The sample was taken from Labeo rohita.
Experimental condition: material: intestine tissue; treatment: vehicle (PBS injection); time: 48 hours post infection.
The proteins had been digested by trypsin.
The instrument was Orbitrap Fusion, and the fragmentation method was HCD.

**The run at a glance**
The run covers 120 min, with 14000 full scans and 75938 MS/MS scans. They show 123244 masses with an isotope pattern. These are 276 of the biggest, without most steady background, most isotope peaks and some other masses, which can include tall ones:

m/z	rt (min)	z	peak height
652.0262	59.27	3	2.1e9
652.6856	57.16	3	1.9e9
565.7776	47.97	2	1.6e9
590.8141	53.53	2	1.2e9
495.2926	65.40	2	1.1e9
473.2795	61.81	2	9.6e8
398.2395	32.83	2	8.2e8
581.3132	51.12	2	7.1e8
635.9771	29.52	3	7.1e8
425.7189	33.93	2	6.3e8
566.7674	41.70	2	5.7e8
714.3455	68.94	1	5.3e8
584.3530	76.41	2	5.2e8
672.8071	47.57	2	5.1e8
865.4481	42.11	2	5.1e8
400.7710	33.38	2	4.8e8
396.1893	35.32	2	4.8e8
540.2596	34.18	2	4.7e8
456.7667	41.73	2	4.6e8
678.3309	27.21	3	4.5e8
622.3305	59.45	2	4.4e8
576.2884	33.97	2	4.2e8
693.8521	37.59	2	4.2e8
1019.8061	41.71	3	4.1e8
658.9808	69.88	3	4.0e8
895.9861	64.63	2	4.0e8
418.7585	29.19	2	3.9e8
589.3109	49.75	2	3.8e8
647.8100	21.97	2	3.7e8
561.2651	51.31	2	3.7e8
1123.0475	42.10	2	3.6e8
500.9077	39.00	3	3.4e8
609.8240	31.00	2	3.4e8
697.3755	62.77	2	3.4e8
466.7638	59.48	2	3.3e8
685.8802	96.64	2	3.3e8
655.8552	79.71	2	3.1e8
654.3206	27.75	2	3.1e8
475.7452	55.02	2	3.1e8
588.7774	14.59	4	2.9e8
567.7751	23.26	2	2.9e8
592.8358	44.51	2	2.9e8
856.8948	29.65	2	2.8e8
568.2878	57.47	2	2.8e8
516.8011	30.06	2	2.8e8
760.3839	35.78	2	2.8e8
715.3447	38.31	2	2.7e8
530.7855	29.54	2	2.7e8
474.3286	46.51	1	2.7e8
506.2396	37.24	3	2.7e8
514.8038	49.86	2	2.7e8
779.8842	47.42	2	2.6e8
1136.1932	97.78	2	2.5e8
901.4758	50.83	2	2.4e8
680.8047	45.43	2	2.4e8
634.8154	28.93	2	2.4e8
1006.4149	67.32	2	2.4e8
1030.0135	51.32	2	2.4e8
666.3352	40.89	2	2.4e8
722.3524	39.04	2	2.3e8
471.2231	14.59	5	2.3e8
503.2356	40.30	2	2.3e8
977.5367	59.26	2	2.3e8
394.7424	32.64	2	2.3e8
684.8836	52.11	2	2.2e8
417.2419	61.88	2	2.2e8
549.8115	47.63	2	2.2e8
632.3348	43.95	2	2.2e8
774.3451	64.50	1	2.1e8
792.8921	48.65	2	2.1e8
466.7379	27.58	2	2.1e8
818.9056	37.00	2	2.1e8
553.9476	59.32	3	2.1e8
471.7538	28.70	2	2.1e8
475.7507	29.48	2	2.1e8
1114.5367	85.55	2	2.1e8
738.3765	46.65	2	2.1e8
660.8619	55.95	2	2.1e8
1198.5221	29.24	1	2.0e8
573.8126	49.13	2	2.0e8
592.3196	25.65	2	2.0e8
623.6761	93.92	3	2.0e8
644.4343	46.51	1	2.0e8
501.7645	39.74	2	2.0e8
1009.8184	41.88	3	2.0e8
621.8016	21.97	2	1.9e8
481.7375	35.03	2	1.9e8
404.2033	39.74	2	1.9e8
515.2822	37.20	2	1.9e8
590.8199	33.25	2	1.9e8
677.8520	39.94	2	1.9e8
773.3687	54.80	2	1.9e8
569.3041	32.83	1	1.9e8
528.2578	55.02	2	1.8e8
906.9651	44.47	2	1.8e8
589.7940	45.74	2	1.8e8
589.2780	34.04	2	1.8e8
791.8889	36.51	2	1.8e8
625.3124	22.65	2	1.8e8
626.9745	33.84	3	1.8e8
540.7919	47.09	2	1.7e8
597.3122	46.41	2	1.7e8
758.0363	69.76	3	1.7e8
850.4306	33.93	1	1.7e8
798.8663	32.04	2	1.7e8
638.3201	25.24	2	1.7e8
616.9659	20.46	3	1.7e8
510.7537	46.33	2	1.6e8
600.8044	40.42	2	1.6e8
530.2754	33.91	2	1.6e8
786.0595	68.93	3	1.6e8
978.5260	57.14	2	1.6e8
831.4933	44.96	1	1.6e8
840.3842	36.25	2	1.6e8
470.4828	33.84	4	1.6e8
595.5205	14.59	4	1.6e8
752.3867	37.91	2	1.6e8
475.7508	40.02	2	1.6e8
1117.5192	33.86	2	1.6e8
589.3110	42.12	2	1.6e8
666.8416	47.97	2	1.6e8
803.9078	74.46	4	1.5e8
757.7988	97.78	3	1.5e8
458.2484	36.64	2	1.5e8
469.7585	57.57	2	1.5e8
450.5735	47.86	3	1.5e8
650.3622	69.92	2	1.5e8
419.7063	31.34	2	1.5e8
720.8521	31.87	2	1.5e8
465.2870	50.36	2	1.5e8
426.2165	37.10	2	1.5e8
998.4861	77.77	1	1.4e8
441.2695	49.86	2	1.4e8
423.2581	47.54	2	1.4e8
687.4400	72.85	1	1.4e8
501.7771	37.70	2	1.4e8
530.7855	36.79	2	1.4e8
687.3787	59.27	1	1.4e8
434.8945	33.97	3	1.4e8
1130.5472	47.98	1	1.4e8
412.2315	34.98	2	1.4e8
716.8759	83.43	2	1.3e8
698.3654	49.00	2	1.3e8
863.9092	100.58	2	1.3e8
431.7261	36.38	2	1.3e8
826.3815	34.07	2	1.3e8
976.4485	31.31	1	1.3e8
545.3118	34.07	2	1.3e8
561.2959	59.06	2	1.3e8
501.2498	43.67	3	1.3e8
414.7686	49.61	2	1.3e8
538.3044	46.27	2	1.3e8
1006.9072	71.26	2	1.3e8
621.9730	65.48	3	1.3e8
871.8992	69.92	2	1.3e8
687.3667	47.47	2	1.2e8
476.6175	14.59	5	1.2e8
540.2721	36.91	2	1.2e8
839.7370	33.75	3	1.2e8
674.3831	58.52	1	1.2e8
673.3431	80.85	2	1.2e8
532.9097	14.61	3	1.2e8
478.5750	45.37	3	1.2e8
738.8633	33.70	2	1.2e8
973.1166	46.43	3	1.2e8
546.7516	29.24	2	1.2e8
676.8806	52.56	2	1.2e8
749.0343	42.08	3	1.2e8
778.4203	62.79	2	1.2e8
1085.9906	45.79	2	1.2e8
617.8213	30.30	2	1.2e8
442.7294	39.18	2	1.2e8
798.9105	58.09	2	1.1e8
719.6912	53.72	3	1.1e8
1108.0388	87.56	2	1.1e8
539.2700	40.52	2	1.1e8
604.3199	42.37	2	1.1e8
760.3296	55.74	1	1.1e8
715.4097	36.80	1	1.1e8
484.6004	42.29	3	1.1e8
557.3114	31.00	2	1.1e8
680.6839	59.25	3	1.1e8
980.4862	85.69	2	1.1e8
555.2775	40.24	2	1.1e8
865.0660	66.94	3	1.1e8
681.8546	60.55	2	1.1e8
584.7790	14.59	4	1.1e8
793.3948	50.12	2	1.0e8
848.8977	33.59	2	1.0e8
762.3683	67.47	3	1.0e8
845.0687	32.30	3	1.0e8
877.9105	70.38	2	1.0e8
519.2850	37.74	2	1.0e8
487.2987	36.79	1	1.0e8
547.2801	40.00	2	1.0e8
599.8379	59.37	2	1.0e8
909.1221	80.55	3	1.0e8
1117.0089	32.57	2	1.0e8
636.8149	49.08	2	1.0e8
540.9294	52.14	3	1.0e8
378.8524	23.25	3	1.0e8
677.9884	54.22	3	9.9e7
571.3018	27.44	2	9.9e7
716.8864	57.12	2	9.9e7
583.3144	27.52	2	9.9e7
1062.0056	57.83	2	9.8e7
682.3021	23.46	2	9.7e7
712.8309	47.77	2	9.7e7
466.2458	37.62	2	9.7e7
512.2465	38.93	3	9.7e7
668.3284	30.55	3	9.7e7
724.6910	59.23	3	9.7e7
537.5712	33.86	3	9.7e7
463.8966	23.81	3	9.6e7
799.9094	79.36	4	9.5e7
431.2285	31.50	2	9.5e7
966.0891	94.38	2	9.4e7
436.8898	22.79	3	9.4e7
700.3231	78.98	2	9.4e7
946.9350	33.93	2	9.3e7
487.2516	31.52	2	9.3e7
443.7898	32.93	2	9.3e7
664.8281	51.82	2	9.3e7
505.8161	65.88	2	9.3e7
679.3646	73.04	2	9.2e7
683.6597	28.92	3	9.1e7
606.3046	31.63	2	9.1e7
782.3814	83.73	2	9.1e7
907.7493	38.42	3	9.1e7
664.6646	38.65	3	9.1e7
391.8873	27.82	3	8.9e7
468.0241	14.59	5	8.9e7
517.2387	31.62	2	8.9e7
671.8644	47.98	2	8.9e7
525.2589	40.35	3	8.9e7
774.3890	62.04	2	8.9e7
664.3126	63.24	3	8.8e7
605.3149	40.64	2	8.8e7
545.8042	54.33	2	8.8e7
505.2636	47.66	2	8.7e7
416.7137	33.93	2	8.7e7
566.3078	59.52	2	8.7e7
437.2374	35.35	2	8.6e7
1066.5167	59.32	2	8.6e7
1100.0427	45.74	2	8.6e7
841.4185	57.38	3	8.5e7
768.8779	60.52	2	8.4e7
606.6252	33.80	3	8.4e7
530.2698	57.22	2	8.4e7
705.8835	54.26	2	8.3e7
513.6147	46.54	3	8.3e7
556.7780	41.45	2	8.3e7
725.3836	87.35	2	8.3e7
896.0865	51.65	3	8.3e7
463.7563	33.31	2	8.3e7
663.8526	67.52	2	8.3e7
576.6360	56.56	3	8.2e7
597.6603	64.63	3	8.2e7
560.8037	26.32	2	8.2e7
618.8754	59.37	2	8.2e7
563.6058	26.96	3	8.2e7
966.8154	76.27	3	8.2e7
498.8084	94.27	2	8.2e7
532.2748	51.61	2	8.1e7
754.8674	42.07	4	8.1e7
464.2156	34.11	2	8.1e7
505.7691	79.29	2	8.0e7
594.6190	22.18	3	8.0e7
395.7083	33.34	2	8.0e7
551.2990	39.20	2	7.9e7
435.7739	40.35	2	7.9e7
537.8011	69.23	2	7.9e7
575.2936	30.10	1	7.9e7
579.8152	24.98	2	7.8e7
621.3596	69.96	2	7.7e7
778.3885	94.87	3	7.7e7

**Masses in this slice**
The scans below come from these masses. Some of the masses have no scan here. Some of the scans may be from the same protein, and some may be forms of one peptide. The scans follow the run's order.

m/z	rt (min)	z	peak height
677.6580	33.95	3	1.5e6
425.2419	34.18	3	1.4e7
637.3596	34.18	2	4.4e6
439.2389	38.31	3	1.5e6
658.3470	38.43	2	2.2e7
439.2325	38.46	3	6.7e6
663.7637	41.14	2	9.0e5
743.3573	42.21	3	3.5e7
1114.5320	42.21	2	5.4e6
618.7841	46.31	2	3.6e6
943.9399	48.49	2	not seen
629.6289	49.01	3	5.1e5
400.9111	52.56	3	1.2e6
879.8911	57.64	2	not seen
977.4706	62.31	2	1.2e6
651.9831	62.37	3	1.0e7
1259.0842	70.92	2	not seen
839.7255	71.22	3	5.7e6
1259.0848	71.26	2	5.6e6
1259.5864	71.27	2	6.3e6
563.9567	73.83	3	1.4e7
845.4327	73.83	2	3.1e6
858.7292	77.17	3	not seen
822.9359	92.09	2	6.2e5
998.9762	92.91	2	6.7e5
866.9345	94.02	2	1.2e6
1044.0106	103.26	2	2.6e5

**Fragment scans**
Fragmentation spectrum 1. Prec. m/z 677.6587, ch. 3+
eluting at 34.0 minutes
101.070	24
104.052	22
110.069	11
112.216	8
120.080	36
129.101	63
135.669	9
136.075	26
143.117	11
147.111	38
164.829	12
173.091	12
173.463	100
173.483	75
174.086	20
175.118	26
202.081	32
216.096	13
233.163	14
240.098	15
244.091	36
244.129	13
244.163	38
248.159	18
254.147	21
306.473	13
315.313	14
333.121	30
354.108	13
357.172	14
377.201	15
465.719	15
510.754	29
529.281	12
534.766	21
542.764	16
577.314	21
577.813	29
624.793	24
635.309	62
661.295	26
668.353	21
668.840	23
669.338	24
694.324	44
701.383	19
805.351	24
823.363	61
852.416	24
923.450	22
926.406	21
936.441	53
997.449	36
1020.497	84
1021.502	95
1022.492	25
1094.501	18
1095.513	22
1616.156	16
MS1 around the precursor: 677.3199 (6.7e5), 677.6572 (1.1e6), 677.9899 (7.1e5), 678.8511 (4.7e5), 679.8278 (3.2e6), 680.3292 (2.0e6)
What each peak is: 101.070 = imm(Q), 104.052 = imm(M), 120.080 = imm(F), 129.101 = b2 2+, 147.111 = y1, 248.159 = y2, 377.201 = y3, 465.719 = b8-H2O 2+, 694.324 = y6, 805.351 = y7-H2O, 823.363 = y7, 936.441 = y8, 1095.513 = b9
Proposed sequence: KKM[Oxidation]EQEASFLESTEETK (prob. 90%)

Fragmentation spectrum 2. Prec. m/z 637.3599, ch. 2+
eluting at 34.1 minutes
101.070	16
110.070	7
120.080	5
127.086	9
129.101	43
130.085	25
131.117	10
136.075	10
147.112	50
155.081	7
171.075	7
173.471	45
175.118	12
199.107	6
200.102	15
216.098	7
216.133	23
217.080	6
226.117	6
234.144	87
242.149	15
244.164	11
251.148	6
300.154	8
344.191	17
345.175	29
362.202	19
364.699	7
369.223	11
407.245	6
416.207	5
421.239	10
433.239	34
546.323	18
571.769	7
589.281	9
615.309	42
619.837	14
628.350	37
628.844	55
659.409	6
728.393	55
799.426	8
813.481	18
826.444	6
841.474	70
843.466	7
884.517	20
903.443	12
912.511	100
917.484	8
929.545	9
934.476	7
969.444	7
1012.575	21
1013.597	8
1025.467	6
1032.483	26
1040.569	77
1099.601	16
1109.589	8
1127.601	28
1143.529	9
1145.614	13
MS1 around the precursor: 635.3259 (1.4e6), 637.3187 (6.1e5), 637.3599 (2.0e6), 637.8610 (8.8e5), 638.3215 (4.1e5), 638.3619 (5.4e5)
What each peak is: 101.070 = imm(Q), 129.101 = y1-H2O, 130.085 = y1-NH3, 147.112 = y1, 200.102 = int AQ, 216.098 = int QS, 216.133 = y2-H2O, 234.144 = y2, 344.191 = y3-H2O, 345.175 = y3-NH3, 362.202 = y3, 364.699 = b6 2+, 421.239 = b7 2+, 433.239 = y4, 546.323 = y5, 615.309 = b5, 628.350 = prec-H2O 2+, 628.844 = prec-NH3 2+, 659.409 = y6, 728.393 = b6, 813.481 = a7, 841.474 = b7, 884.517 = a8, 912.511 = b8, 917.484 = y8, 1012.575 = a9, 1040.569 = b9, 1099.601 = a10, 1109.589 = b10-H2O, 1127.601 = b10
Proposed sequence: LSREEILAQSK (prob. 99%)

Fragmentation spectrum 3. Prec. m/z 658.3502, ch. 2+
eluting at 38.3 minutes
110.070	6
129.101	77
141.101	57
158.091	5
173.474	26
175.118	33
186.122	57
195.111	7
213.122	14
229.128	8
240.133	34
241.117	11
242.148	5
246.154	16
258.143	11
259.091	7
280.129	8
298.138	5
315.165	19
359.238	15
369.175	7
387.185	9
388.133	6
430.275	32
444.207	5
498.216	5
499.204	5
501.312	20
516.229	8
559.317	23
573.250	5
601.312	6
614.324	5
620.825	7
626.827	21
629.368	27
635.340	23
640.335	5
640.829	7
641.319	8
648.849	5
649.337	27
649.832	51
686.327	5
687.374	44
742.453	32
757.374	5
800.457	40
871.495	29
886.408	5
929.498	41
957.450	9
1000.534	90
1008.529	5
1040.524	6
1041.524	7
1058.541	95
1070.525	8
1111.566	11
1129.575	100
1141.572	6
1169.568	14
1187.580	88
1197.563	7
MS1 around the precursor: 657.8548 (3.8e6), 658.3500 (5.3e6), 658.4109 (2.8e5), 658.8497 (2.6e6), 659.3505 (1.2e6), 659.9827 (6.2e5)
What each peak is: 158.091 = y1-NH3, 175.118 = y1, 229.128 = y2-NH3, 240.133 = b2-H2O, 241.117 = b2-NH3, 242.148 = int LQ, 246.154 = y2, 258.143 = b2, 259.091 = int EE, 359.238 = y3, 369.175 = b3-H2O, 387.185 = b3, 388.133 = int EEE, 430.275 = y4, 498.216 = b4-H2O, 499.204 = b4-NH3, 516.229 = b4, 559.317 = y5, 649.337 = prec-H2O 2+, 649.832 = prec-NH3 2+, 687.374 = y6, 757.374 = b6, 800.457 = y7, 886.408 = b7, 929.498 = y8, 957.450 = b8, 1040.524 = y9-H2O, 1041.524 = y9-NH3, 1058.541 = y9, 1070.525 = b9, 1141.572 = b10, 1169.568 = y10-H2O, 1187.580 = y10
Proposed sequence: KEEELQEALAR (prob. 90%)

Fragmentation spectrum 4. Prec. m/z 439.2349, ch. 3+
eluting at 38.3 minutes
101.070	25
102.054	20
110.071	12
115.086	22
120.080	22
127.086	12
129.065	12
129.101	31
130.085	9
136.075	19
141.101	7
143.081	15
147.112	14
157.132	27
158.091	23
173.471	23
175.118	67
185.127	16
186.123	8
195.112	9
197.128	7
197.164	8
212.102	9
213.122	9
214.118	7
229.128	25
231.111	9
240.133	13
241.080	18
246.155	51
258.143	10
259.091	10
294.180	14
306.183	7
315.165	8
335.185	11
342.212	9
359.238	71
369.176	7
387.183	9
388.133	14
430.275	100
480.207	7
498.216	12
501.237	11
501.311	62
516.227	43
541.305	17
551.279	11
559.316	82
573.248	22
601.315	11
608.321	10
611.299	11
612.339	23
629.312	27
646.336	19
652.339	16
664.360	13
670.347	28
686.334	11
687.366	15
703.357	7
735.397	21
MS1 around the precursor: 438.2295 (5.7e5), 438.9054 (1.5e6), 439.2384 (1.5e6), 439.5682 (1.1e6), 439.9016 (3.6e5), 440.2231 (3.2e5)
The same neutral mass as scan 3, at another charge and at about the same time. The peaks in common include that scan's b2, b3, b4, y1, y2, y3, y4 and y5.
What each peak is: 101.070 = imm(Q), 102.054 = imm(E), 157.132 = int AL-CO, 158.091 = y1-NH3, 175.118 = y1, 185.127 = int AL, 229.128 = y2-NH3, 240.133 = b2-H2O, 241.080 = int EE-H2O, 246.155 = y2, 258.143 = b2, 259.091 = int EE, 335.185 = y6-H2O 2+, 342.212 = y3-NH3, 359.238 = y3, 369.176 = b3-H2O, 387.183 = b3, 388.133 = int EEE, 430.275 = y4, 498.216 = b4-H2O, 516.227 = b4, 541.305 = y5-H2O, 559.316 = y5, 601.315 = a5, 611.299 = b5-H2O, 629.312 = b5, 670.347 = y6-NH3
Proposed sequence: KEEELQEALAR (prob. 99%)

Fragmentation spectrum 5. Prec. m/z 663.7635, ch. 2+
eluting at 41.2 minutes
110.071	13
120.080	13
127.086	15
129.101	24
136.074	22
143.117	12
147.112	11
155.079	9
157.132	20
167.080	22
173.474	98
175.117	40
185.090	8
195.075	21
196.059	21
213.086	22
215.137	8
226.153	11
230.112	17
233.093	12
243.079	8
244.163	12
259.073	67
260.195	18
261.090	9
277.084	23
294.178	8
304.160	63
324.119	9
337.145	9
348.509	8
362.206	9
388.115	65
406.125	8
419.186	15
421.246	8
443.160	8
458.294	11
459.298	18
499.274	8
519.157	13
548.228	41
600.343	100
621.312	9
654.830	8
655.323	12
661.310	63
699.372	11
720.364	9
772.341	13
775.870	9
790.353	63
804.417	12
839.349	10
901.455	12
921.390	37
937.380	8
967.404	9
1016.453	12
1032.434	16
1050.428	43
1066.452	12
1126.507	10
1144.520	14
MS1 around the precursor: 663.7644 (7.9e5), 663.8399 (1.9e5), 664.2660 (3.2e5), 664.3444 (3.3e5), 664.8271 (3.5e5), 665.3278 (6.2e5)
What each peak is: 175.117 = y1, 213.086 = b2-CH4SO, 233.093 = int EM-CO, 243.079 = int EM-H2O, 259.073 = b2-H2O, 261.090 = int EM, 277.084 = b2, 304.160 = y2, 388.115 = b3-H2O, 406.125 = b3, 419.186 = y3, 519.157 = b4-H2O, 548.228 = y4, 661.310 = y5, 772.341 = y6-H2O, 790.353 = y6, 921.390 = y7, 1050.428 = y8
Proposed sequence: EM[Oxidation]EMELEDER (prob. 99%)

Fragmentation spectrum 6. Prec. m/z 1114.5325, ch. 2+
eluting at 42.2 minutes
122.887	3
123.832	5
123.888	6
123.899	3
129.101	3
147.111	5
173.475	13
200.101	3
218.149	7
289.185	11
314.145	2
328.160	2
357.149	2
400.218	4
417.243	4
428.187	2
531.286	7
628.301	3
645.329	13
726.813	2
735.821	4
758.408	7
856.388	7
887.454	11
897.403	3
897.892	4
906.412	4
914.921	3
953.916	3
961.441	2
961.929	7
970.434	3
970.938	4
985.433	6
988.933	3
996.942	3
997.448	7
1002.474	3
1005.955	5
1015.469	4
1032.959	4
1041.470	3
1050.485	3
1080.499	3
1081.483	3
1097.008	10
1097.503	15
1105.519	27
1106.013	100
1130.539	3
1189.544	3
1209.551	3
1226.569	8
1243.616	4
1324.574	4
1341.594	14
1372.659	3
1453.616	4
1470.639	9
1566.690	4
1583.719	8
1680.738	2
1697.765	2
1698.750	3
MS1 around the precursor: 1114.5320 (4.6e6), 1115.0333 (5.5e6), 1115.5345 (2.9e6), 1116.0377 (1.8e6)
What each peak is: 129.101 = y1-H2O, 147.111 = y1, 200.101 = b2, 218.149 = y2, 289.185 = y3, 314.145 = int NQA, 328.160 = b3, 357.149 = int NNQ, 400.218 = y4-NH3, 417.243 = y4, 428.187 = int NNQA, 531.286 = y5, 628.301 = y6-NH3, 645.329 = y6, 726.813 = b12-H2O 2+, 735.821 = b12 2+, 758.408 = y7, 856.388 = b7, 887.454 = y8, 897.403 = b15-H2O 2+, 897.892 = b15-NH3 2+, 906.412 = b15 2+, 961.441 = b16-H2O 2+, 961.929 = b16-NH3 2+, 970.434 = b16 2+, 970.938 = b16 2+ M+1, 985.433 = b8, 996.942 = b17-H2O 2+, 997.448 = b17-NH3 2+, 1002.474 = y9, 1005.955 = b17 2+, 1032.959 = b18-NH3 2+, 1041.470 = b18 2+, 1050.485 = y18 2+, 1080.499 = b9-H2O, 1081.483 = b9-NH3, 1105.519 = prec-H2O 2+, 1106.013 = prec-NH3 2+, 1130.539 = y10, 1209.551 = b10-NH3, 1226.569 = b10, 1243.616 = y11, 1324.574 = b11-NH3, 1341.594 = b11, 1372.659 = y12, 1453.616 = b12-NH3, 1470.639 = b12, 1566.690 = b13-NH3, 1583.719 = b13, 1680.738 = b14-NH3, 1697.765 = b14
Proposed sequence: QAQQERDELQDEINNQAAK (prob. 99%)

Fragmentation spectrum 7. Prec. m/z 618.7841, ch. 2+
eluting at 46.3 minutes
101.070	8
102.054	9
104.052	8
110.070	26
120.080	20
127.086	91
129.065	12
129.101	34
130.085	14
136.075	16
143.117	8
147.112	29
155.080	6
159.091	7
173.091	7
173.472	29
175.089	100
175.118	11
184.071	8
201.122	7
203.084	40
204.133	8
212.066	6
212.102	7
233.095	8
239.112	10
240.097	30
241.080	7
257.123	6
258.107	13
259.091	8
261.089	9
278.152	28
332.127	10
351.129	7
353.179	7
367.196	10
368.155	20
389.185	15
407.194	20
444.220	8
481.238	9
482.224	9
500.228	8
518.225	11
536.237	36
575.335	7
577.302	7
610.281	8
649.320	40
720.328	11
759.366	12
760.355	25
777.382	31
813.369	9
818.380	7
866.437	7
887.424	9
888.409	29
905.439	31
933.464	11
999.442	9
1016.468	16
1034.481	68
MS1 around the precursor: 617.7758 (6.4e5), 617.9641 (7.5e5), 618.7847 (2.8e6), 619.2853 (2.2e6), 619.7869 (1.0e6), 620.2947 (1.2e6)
What each peak is: 101.070 = imm(Q), 102.054 = imm(E), 104.052 = imm(M), 129.101 = y1-H2O, 130.085 = y1-NH3, 147.112 = y1, 175.089 = a2, 203.084 = b2, 233.095 = int ME-CO, 240.097 = int EQ-H2O, 241.080 = int EE-H2O, 257.123 = int QQ, 258.107 = int EQ, 259.091 = int EE, 261.089 = int ME, 278.152 = y2, 332.127 = b3, 389.185 = y3-H2O, 407.194 = y3, 444.220 = y7-H2O 2+, 518.225 = y4-H2O, 536.237 = y4, 649.320 = y5, 759.366 = y6-H2O, 760.355 = y6-NH3, 777.382 = y6, 887.424 = y7-H2O, 888.409 = y7-NH3, 905.439 = y7, 1016.468 = y8-H2O, 1034.481 = y8
Proposed sequence: AMEQQLEEMK (prob. 99%)

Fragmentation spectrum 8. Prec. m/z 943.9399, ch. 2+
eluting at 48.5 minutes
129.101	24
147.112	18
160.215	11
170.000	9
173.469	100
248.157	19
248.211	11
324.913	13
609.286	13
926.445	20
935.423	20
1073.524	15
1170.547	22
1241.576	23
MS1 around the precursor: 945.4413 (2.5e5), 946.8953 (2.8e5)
What each peak is: 129.101 = y1-H2O, 147.112 = y1, 248.157 = y2, 935.423 = prec-NH3 2+, 1170.547 = y10, 1241.576 = y11
Proposed sequence: KMEQEASFLESTEETK (prob. 90%)

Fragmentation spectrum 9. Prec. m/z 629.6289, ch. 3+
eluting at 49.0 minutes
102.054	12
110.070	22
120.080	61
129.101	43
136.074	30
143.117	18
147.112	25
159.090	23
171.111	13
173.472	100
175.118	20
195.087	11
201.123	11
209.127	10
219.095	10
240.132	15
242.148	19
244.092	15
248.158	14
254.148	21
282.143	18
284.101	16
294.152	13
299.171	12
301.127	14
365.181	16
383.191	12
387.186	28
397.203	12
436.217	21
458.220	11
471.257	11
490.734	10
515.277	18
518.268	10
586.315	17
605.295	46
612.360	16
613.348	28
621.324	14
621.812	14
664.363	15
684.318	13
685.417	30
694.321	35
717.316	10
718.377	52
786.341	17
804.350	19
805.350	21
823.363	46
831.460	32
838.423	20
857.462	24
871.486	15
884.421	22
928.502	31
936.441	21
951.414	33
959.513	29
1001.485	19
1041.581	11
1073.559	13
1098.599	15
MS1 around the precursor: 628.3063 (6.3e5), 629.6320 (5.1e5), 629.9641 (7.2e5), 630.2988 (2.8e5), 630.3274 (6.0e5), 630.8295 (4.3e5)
Relative to scan 1, this peptide measures about 144.09 Da lighter. The peaks in common include that scan's y1, y2, y6, y7 and y8. Moved by the same mass: scan 1's b9 to 951.414 (b8 here).
What each peak is: 102.054 = imm(E), 120.080 = imm(F), 129.101 = y1-H2O, 147.112 = y1, 248.158 = y2, 694.321 = y6, 717.316 = b6, 786.341 = b7-H2O, 804.350 = b7, 805.350 = y7-H2O, 823.363 = y7, 936.441 = y8, 951.414 = b8
Proposed sequence: KMEQEASFLESTEETK (prob. 90%)
Likely co-fragmented peptide: WNQLLSNSAAR/2 at m/z 630.33, with 175.118 = y1, 301.127 = b2, 605.295 = y6, 718.377 = y7, 831.460 = y8, 959.513 = y9, 1073.559 = y10

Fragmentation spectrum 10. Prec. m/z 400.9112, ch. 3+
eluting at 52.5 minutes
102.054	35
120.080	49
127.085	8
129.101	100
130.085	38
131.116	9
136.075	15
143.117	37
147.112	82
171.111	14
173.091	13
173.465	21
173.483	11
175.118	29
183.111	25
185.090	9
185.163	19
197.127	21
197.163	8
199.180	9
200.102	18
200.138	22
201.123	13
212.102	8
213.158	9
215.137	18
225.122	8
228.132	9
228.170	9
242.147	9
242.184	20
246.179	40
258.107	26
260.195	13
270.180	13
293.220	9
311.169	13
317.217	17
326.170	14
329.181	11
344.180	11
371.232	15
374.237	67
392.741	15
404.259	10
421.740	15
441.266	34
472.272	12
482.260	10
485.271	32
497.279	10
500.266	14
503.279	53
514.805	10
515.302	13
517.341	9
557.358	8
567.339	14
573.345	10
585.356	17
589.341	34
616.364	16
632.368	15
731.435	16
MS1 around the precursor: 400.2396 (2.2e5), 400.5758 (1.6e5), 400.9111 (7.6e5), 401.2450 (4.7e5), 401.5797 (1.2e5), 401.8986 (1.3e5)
What each peak is: 102.054 = imm(E), 129.101 = y1-H2O, 130.085 = y1-NH3, 147.112 = y1, 228.170 = y2-H2O, 242.184 = b2, 246.179 = y2, 258.107 = int EGA, 317.217 = y3, 326.170 = int LTE-H2O, 344.180 = int LTE, 374.237 = y4, 472.272 = int KLTE, 485.271 = y5-H2O, 503.279 = y5, 557.358 = a5, 585.356 = b5, 616.364 = y6
Proposed sequence: LKLTELEGAVK (prob. 99%)
Likely co-fragmented peptide: NLLQVDLTKR/3 at m/z 400.57, with 175.118 = y1, 228.132 = b2, 404.259 = y3, 517.341 = y4, 632.368 = y5, 731.435 = y6

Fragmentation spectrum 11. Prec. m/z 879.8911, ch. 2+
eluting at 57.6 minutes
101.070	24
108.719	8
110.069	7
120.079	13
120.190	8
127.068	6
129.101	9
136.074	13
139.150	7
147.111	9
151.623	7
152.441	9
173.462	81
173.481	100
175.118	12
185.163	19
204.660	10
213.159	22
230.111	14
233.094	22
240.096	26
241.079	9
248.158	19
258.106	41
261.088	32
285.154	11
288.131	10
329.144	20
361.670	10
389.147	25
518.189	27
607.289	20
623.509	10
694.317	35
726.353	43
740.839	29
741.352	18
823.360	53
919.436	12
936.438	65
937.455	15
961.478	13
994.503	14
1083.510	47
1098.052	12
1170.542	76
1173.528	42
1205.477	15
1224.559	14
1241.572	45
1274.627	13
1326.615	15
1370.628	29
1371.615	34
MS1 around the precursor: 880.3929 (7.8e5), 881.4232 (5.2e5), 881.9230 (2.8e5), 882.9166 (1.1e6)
Compared with scan 9, this peptide measures about 128.10 Da lighter. The peaks in common include scan 9's y1, y2, y6, y7 and y8.
What each peak is: 101.070 = imm(Q), 120.079 = imm(F), 129.101 = y1-H2O, 147.111 = y1, 230.111 = int EQ-CO, 233.094 = a2, 240.096 = int EQ-H2O, 248.158 = y2, 258.106 = int EQ, 261.088 = b2, 329.144 = int QEA, 389.147 = b3, 518.189 = b4, 607.289 = y5, 694.317 = y6, 740.839 = y13-H2O 2+, 823.360 = y7, 936.438 = y8, 1083.510 = y9, 1170.542 = y10, 1224.559 = y11-NH3, 1241.572 = y11, 1370.628 = y12
Proposed sequence: MEQEASFLESTEETK (prob. 99%)

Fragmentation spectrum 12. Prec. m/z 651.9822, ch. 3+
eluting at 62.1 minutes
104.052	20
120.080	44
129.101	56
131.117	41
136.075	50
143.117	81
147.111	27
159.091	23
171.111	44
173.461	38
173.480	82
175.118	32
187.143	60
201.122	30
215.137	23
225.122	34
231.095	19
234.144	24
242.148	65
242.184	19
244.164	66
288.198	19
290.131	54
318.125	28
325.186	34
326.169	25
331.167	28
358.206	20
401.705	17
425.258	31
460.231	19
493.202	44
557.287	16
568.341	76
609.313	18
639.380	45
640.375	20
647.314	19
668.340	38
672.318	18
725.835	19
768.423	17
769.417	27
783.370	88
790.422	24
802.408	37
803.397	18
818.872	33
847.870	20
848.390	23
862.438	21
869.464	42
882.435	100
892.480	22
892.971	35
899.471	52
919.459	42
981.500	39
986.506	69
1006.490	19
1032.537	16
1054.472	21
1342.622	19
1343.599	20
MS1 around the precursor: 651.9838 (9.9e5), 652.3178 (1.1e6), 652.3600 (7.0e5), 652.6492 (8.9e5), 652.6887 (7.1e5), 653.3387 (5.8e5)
What each peak is: 104.052 = imm(M), 175.118 = y1, 225.122 = b2-NH3, 242.148 = b2, 288.198 = y2, 425.258 = y3, 668.340 = y5, 783.370 = y6, 848.390 = y14-NH3 2+, 882.435 = y7, 981.500 = y8, 1054.472 = b9-H2O
Proposed sequence: LQQELDDMVVDQDHLR (prob. 99%)
Likely co-fragmented peptide: VAPEEHPTLLTEAPLNPK/3 at m/z 652.69, with 147.111 = y1, 171.111 = b2, 244.164 = y2, 358.206 = y3, 568.341 = y5, 639.380 = y6, 768.423 = y7, 869.464 = y8

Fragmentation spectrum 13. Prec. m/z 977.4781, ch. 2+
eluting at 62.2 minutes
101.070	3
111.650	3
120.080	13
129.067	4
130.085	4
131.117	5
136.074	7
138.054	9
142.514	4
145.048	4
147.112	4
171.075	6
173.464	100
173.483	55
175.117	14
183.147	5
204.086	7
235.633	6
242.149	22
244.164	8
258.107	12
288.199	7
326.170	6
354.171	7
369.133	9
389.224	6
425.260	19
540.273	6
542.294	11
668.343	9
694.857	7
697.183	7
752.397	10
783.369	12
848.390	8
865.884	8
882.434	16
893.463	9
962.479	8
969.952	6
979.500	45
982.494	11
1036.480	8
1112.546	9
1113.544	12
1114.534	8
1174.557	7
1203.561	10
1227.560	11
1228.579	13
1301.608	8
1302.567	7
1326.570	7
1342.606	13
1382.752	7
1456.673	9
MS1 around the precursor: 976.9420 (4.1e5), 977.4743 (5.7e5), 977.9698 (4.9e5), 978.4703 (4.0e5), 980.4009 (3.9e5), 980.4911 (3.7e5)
Same neutral mass as scan 12, at another charge and at about the same time. Recurring here: scan 12's b2, y1, y2, y3, y5, y6 and y7.
What each peak is: 101.070 = imm(Q), 175.117 = y1, 242.149 = b2, 288.199 = y2, 425.260 = y3, 668.343 = y5, 783.369 = y6, 848.390 = y14-NH3 2+, 882.434 = y7, 1112.546 = y9, 1113.544 = y9 M+1, 1227.560 = y10, 1342.606 = y11
Proposed sequence: LQQELDDMVVDQDHLR (prob. 90%)

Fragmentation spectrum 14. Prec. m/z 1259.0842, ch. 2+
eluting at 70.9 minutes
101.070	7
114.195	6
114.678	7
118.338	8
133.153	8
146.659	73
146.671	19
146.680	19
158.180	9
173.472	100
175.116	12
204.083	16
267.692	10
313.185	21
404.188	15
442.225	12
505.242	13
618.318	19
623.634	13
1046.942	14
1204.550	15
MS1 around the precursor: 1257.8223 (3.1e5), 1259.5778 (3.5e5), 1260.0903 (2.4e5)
What each peak is: 101.070 = imm(Q), 175.116 = y1, 313.185 = b3, 404.188 = y3, 442.225 = int AQLE, 505.242 = y4, 618.318 = y5, 1204.550 = y10
Proposed sequence: IAQLEEELEEEQNNTELTNDR (prob. 90%)

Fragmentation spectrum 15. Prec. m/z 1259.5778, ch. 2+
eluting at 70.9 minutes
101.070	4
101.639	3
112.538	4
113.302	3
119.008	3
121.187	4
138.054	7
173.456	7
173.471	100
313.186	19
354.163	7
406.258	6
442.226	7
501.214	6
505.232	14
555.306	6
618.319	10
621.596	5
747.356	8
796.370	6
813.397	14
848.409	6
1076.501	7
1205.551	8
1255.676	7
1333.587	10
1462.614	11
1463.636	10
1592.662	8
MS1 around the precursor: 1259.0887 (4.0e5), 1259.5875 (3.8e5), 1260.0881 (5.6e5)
What each peak is: 101.070 = imm(Q), 313.186 = b3, 442.226 = int AQLE, 501.214 = int LEEE, 505.232 = y4, 555.306 = b5, 618.319 = y5, 747.356 = y6, 796.370 = b7-NH3, 813.397 = b7, 848.409 = y7, 1205.551 = y10, 1463.636 = y12, 1592.662 = y13
Proposed sequence: IAQLEEELEEEQNN[Deamidated]TELTNDR (prob. 40%) / IAQLEEELEEEQ[Deamidated]NNTELTNDR (prob. 35%) / IAQLEEELEEEQN[Deamidated]NTELTNDR (prob. 20%)

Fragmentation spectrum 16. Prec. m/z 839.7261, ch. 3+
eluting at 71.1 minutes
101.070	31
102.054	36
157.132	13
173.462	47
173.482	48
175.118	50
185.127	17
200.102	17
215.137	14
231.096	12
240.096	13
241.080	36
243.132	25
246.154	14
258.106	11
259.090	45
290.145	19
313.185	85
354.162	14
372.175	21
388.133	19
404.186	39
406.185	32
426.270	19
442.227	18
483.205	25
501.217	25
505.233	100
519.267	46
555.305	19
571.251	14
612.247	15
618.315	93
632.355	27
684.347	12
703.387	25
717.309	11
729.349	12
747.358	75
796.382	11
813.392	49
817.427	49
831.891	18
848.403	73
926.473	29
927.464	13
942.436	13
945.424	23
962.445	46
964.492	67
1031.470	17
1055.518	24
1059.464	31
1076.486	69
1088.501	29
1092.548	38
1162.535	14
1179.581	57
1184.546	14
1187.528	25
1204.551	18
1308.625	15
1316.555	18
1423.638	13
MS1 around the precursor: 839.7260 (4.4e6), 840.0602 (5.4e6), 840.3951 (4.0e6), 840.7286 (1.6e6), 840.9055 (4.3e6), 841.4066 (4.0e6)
Same neutral mass as scan 14, in a different charge state and at about the same time. Recurring here: that scan's b3, y1, y3, y4, y5 and y10.
What each peak is: 101.070 = imm(Q), 102.054 = imm(E), 157.132 = a2, 175.118 = y1, 185.127 = b2, 200.102 = int AQ, 215.137 = int LT, 231.096 = int TE, 240.096 = int EQ-H2O, 241.080 = int EE-H2O, 243.132 = int LE, 258.106 = int EQ, 259.090 = int EE, 290.145 = y2, 313.185 = b3, 354.162 = int LEE-H2O, 372.175 = int LEE, 388.133 = int EEE, 404.186 = y3, 426.270 = b4, 442.227 = int AQLE, 501.217 = int LEEE, 505.233 = y4, 555.305 = b5, 618.315 = y5, 684.347 = b6, 729.349 = y6-H2O, 747.358 = y6, 813.392 = b7, 848.403 = y7, 926.473 = b8, 945.424 = y8-NH3, 962.445 = y8, 1055.518 = b9, 1059.464 = y9-NH3, 1076.486 = y9, 1184.546 = b10, 1187.528 = y10-NH3, 1204.551 = y10, 1316.555 = y11-NH3, 1423.638 = b12-H2O
Proposed sequence: IAQLEEELEEEQNNTELTNDR (prob. 99%)

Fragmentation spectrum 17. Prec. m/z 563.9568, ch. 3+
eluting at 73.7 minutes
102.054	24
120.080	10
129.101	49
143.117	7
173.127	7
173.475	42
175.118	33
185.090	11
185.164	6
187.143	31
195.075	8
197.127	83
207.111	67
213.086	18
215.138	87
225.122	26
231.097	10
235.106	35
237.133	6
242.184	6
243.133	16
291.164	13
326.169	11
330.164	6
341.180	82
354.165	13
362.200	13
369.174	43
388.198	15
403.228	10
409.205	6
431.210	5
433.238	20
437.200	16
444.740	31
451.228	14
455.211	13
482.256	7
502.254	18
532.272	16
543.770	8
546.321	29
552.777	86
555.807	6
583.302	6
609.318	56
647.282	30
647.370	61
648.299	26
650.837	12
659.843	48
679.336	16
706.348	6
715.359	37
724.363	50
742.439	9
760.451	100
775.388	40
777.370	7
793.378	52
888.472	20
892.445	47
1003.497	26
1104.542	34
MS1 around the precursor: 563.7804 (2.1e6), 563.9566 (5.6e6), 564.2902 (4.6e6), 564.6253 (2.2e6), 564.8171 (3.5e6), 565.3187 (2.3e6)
What each peak is: 102.054 = a1, 175.118 = y1, 213.086 = int ET-H2O, 215.138 = a2, 225.122 = b2-H2O, 231.097 = int ET, 242.184 = int LK, 243.133 = b2, 330.164 = int LTD, 354.165 = b3-H2O, 388.198 = y6 2+, 403.228 = y3, 431.210 = int TLTD, 444.740 = y7 2+, 455.211 = b4-H2O, 502.254 = y8 2+, 532.272 = y4, 543.770 = y9-H2O 2+, 552.777 = y9 2+, 609.318 = y10 2+, 650.837 = y11-H2O 2+, 659.843 = y11 2+, 715.359 = y12-H2O 2+, 724.363 = y12 2+, 775.388 = y6, 888.472 = y7, 1003.497 = y8, 1104.542 = y9
Proposed sequence: ELETLTDLKDELDR (prob. 99%)

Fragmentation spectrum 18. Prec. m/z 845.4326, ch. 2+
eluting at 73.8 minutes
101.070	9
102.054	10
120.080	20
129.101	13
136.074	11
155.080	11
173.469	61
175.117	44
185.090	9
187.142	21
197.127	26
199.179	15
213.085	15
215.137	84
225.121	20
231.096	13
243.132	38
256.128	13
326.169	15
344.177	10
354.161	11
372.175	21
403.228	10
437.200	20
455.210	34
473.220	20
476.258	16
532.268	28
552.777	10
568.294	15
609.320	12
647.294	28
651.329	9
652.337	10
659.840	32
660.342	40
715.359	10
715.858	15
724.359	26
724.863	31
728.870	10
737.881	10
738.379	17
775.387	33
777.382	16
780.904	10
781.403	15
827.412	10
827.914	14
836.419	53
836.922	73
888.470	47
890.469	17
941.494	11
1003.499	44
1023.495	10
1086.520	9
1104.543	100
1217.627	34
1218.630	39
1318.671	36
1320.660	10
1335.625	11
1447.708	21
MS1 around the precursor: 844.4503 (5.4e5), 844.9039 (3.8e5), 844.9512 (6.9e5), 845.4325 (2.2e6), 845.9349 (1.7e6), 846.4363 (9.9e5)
Same neutral mass as scan 17, in a different charge state and at about the same time. Recurring here: that scan's y6, y7, y8, y9, y9 2+, y10 2+, y11 2+ and y12 2+.
What each peak is: 102.054 = a1, 175.117 = y1, 213.085 = int ET-H2O, 215.137 = a2, 225.121 = b2-H2O, 231.096 = int ET, 243.132 = b2, 344.177 = a3, 354.161 = b3-H2O, 372.175 = b3, 403.228 = y3, 455.210 = b4-H2O, 473.220 = b4, 532.268 = y4, 552.777 = y9 2+, 568.294 = b5-H2O, 609.320 = y10 2+, 647.294 = y5, 651.329 = y11-NH3 2+, 659.840 = y11 2+, 660.342 = y11 2+ M+1, 715.359 = y12-H2O 2+, 715.858 = y12-H2O 2+ M+1, 724.359 = y12 2+, 724.863 = y12 2+ M+1, 775.387 = y6, 780.904 = y13 2+, 781.403 = y13 2+ M+1, 836.419 = prec-H2O 2+, 836.922 = prec-H2O 2+ M+1, 888.470 = y7, 1003.499 = y8, 1104.543 = y9, 1217.627 = y10, 1218.630 = y10 M+1, 1318.671 = y11, 1447.708 = y12
Proposed sequence: ELETLTDLKDELDR (prob. 99%)

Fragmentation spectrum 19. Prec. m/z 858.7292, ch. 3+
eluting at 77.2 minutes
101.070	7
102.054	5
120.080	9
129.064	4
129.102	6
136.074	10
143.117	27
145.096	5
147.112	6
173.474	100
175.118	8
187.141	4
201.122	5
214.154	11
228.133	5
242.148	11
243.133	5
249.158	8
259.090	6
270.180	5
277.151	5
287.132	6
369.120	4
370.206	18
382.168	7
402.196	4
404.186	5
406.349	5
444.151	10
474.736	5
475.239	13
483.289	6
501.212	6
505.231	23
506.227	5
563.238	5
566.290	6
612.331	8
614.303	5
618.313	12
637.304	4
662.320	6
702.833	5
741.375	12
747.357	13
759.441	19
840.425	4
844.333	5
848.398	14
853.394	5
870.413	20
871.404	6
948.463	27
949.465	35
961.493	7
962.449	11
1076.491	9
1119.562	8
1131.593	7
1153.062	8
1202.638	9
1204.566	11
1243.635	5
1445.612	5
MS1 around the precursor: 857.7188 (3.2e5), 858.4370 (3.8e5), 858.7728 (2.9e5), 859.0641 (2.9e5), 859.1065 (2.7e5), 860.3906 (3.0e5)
Against scan 16, this peptide measures about 57.01 Da heavier. Shared peaks include that scan's y1, y3, y4, y5, y6, y7, y8 and y9. Shifted by that mass: scan 16's b4 to 483.289, b7 to 870.413.
What each peak is: 101.070 = imm(Q), 102.054 = imm(E), 143.117 = a1, 175.118 = y1, 214.154 = a2, 242.148 = b2, 370.206 = b3, 404.186 = y3, 483.289 = b4, 501.212 = int LEEE, 505.231 = y4, 612.331 = b5, 618.313 = y5, 741.375 = b6, 747.357 = y6, 848.398 = y7, 853.394 = b7-NH3, 870.413 = b7, 962.449 = y8, 1076.491 = y9, 1445.612 = y12-NH3
Proposed sequence: [Carbamidomethyl]-IAQLEEELEEEQNNTELTNDR (prob. 70%) / something unlisted (prob. 30%)

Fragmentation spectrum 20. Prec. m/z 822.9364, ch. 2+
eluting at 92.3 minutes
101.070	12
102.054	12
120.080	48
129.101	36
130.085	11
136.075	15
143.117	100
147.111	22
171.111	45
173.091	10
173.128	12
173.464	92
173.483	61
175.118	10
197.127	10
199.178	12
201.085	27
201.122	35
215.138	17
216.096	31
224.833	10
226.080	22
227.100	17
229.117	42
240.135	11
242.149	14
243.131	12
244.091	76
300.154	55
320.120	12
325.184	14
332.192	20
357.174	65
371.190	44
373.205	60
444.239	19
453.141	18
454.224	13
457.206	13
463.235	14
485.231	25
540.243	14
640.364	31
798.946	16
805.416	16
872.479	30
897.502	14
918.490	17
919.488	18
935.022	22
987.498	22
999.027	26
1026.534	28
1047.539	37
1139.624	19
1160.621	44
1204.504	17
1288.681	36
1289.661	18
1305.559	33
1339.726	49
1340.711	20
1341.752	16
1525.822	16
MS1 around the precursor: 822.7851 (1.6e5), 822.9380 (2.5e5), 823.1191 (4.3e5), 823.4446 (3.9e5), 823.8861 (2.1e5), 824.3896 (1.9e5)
What each peak is: 101.070 = imm(Q), 102.054 = imm(E), 129.101 = y1-H2O, 130.085 = y1-NH3, 147.111 = y1, 216.096 = a2, 226.080 = b2-H2O, 244.091 = b2, 332.192 = y3, 357.174 = b3, 371.190 = int ELQ, 463.235 = y4, 485.231 = b4, 805.416 = y7, 918.490 = y8, 919.488 = y8 M+1, 1047.539 = y9, 1160.621 = y10, 1288.681 = y11
Proposed sequence: NELQIELQTLMQGK (prob. 99%)

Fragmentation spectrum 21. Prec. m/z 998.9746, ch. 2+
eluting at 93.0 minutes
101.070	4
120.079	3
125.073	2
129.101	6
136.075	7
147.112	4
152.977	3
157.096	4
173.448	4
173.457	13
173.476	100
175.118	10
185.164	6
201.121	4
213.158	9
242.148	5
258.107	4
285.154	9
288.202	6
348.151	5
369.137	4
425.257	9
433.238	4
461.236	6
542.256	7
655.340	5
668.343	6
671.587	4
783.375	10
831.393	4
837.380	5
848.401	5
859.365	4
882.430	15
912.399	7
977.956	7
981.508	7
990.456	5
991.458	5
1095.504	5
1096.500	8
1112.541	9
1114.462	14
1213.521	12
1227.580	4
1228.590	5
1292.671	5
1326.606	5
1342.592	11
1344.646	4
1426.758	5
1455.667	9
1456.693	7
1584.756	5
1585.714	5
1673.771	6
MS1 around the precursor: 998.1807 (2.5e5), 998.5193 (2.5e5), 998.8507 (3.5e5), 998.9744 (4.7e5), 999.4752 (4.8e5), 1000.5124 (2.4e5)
Against scan 13, this peptide measures about 42.99 Da heavier. Recurring here: scan 13's y2, y3, y5, y6, y7, y9, y10 and y11.
What each peak is: 101.070 = imm(Q), 129.101 = a1, 157.096 = b1, 175.118 = y1, 285.154 = b2, 288.202 = y2, 425.257 = y3, 542.256 = b4, 655.340 = b5, 668.343 = y5, 783.375 = y6, 848.401 = y14-NH3 2+, 882.430 = y7, 912.399 = y15-NH3 2+, 981.508 = y8, 990.456 = prec-NH3 2+, 1095.504 = y9-NH3, 1112.541 = y9, 1227.580 = y10, 1228.590 = y10 M+1, 1342.592 = y11, 1455.667 = y12, 1584.756 = y13
Proposed sequence: [Carbamyl]-LQQELDDMVVDQDHLR (prob. 85%) / something unlisted (prob. 15%)

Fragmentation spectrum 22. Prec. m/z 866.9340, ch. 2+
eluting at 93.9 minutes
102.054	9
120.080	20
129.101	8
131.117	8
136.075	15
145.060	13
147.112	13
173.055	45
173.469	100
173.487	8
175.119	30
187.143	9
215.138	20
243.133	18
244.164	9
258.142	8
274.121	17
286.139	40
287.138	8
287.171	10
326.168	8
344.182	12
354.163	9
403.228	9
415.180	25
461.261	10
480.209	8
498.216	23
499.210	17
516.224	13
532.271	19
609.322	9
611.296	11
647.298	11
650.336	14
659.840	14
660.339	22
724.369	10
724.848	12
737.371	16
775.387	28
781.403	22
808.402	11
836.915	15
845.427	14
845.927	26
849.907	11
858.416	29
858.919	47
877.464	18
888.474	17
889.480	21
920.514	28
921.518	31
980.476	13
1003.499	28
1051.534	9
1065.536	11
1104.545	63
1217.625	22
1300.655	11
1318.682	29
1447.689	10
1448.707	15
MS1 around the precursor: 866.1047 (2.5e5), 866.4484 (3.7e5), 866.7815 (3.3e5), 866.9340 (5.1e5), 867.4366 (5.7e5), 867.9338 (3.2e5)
Against scan 18, the neutral mass is about 43.00 Da heavier. The peaks in common include that scan's y7, y8, y9, y10, y10 2+, y11, y11 2+ and y12 2+. Shifted by that mass: scan 18's b2 to 286.139, b3 to 415.180, b4 to 516.224.
What each peak is: 102.054 = imm(E), 145.060 = a1, 173.055 = b1, 175.119 = y1, 187.143 = int TL-CO, 215.138 = int TL, 243.133 = int LE, 258.142 = a2, 286.139 = b2, 326.168 = int LET-H2O, 344.182 = int LET, 403.228 = y3, 415.180 = b3, 498.216 = b4-H2O, 516.224 = b4, 532.271 = y4, 609.322 = y10 2+, 611.296 = b5-H2O, 647.298 = y5, 659.840 = y11 2+, 660.339 = y11 2+ M+1, 724.369 = y12 2+, 775.387 = y6, 858.416 = prec-NH3 2+, 858.919 = prec-NH3 2+ M+1, 888.474 = y7, 1003.499 = y8, 1104.545 = y9, 1217.625 = y10, 1300.655 = y11-H2O, 1318.682 = y11
Proposed sequence: [Carbamyl]-ELETLTDLKDELDR (prob. 90%)

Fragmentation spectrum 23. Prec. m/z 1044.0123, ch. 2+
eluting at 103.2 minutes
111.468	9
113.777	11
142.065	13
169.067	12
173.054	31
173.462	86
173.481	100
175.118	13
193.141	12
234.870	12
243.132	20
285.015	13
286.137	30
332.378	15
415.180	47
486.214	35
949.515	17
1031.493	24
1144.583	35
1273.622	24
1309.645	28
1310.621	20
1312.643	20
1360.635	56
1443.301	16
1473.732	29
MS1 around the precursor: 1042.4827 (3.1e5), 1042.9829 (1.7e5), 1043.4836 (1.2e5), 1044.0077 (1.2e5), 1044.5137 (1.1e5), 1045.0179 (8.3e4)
What each peak is: 173.054 = b1, 175.118 = y1, 243.132 = int LE, 286.137 = b2, 415.180 = b3, 486.214 = b4, 1031.493 = y8, 1144.583 = y9, 1273.622 = y10, 1360.635 = y11, 1473.732 = y12
Proposed sequence: [Carbamyl]-ELEAQLSELQEDLELER (prob. 90%)

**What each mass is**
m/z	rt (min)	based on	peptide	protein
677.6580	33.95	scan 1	KKM[Oxidation]EQEASFLESTEETK	Myosin-9 (A0ABQ8MVL2)
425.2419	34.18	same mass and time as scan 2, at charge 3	LSREEILAQSK	Myosin-9 (A0ABQ8MVL2)
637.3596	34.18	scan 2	LSREEILAQSK	Myosin-9 (A0ABQ8MVL2)
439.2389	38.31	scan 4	KEEELQEALAR	Myosin-9 (A0ABQ8MVL2)
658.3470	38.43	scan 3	KEEELQEALAR	Myosin-9 (A0ABQ8MVL2)
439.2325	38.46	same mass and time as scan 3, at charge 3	KEEELQEALAR	Myosin-9 (A0ABQ8MVL2)
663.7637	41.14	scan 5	EM[Oxidation]EMELEDER	Myosin-9 (A0ABQ8MVL2)
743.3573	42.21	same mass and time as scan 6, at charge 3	QAQQERDELQDEINNQAAK	Myosin-9 (A0ABQ8MVL2)
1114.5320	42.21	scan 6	QAQQERDELQDEINNQAAK	Myosin-9 (A0ABQ8MVL2)
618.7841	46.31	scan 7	AMEQQLEEMK	Myosin-9 (A0ABQ8MVL2)
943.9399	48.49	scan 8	KMEQEASFLESTEETK	Myosin-9 (A0ABQ8MVL2)
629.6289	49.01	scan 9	KMEQEASFLESTEETK	Myosin-9 (A0ABQ8MVL2)
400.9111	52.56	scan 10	LKLTELEGAVK	Myosin-9 (A0ABQ8MVL2)
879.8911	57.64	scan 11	MEQEASFLESTEETK	Myosin-9 (A0ABQ8MVL2)
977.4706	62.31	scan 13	LQQELDDMVVDQDHLR	Myosin-9 (A0ABQ8MVL2)
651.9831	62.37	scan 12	LQQELDDMVVDQDHLR	Myosin-9 (A0ABQ8MVL2)
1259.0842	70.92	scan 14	IAQLEEELEEEQNNTELTNDR	Myosin-9 (A0ABQ8MVL2)
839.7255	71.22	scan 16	IAQLEEELEEEQNNTELTNDR	Myosin-9 (A0ABQ8MVL2)
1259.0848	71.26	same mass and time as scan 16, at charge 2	IAQLEEELEEEQNNTELTNDR	Myosin-9 (A0ABQ8MVL2)
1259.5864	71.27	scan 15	IAQLEEELEEEQNN[Deamidated]TELTNDR (site uncertain)	Myosin-9 (A0ABQ8MVL2)
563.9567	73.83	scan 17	ELETLTDLKDELDR	Myosin-9 (A0ABQ8MVL2)
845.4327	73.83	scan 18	ELETLTDLKDELDR	Myosin-9 (A0ABQ8MVL2)
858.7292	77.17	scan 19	[Carbamidomethyl]-IAQLEEELEEEQNNTELTNDR (uncertain)	Myosin-9 (A0ABQ8MVL2), if the peptide is right
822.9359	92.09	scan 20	NELQIELQTLMQGK	Myosin-9 (A0ABQ8MVL2)
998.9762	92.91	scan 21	[Carbamyl]-LQQELDDMVVDQDHLR	Myosin-9 (A0ABQ8MVL2)
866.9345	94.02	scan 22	[Carbamyl]-ELETLTDLKDELDR	Myosin-9 (A0ABQ8MVL2)
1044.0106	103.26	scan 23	[Carbamyl]-ELEAQLSELQEDLELER	Myosin-9 (A0ABQ8MVL2)

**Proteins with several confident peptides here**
- Scans 1, 2, 3, 4, 5, 6, 7, 8, 9, 10, 11, 12, 13, 14, 15, 16, 17, 18, 20, 21, 22 and 23: 14 peptides of Myosin-9 (H4Q32_027725, A0ABQ8MVL2). These scans cover residues 1026-1036, 1053-1069, 1143-1156, 1215-1231, 1262-1277, 1328-1341, 1373-1382, 1437-1446, 1503-1513, 1542-1560, 1575-1595 and 1636-1646 of its 1880 residues. Scan 19 may belong here too.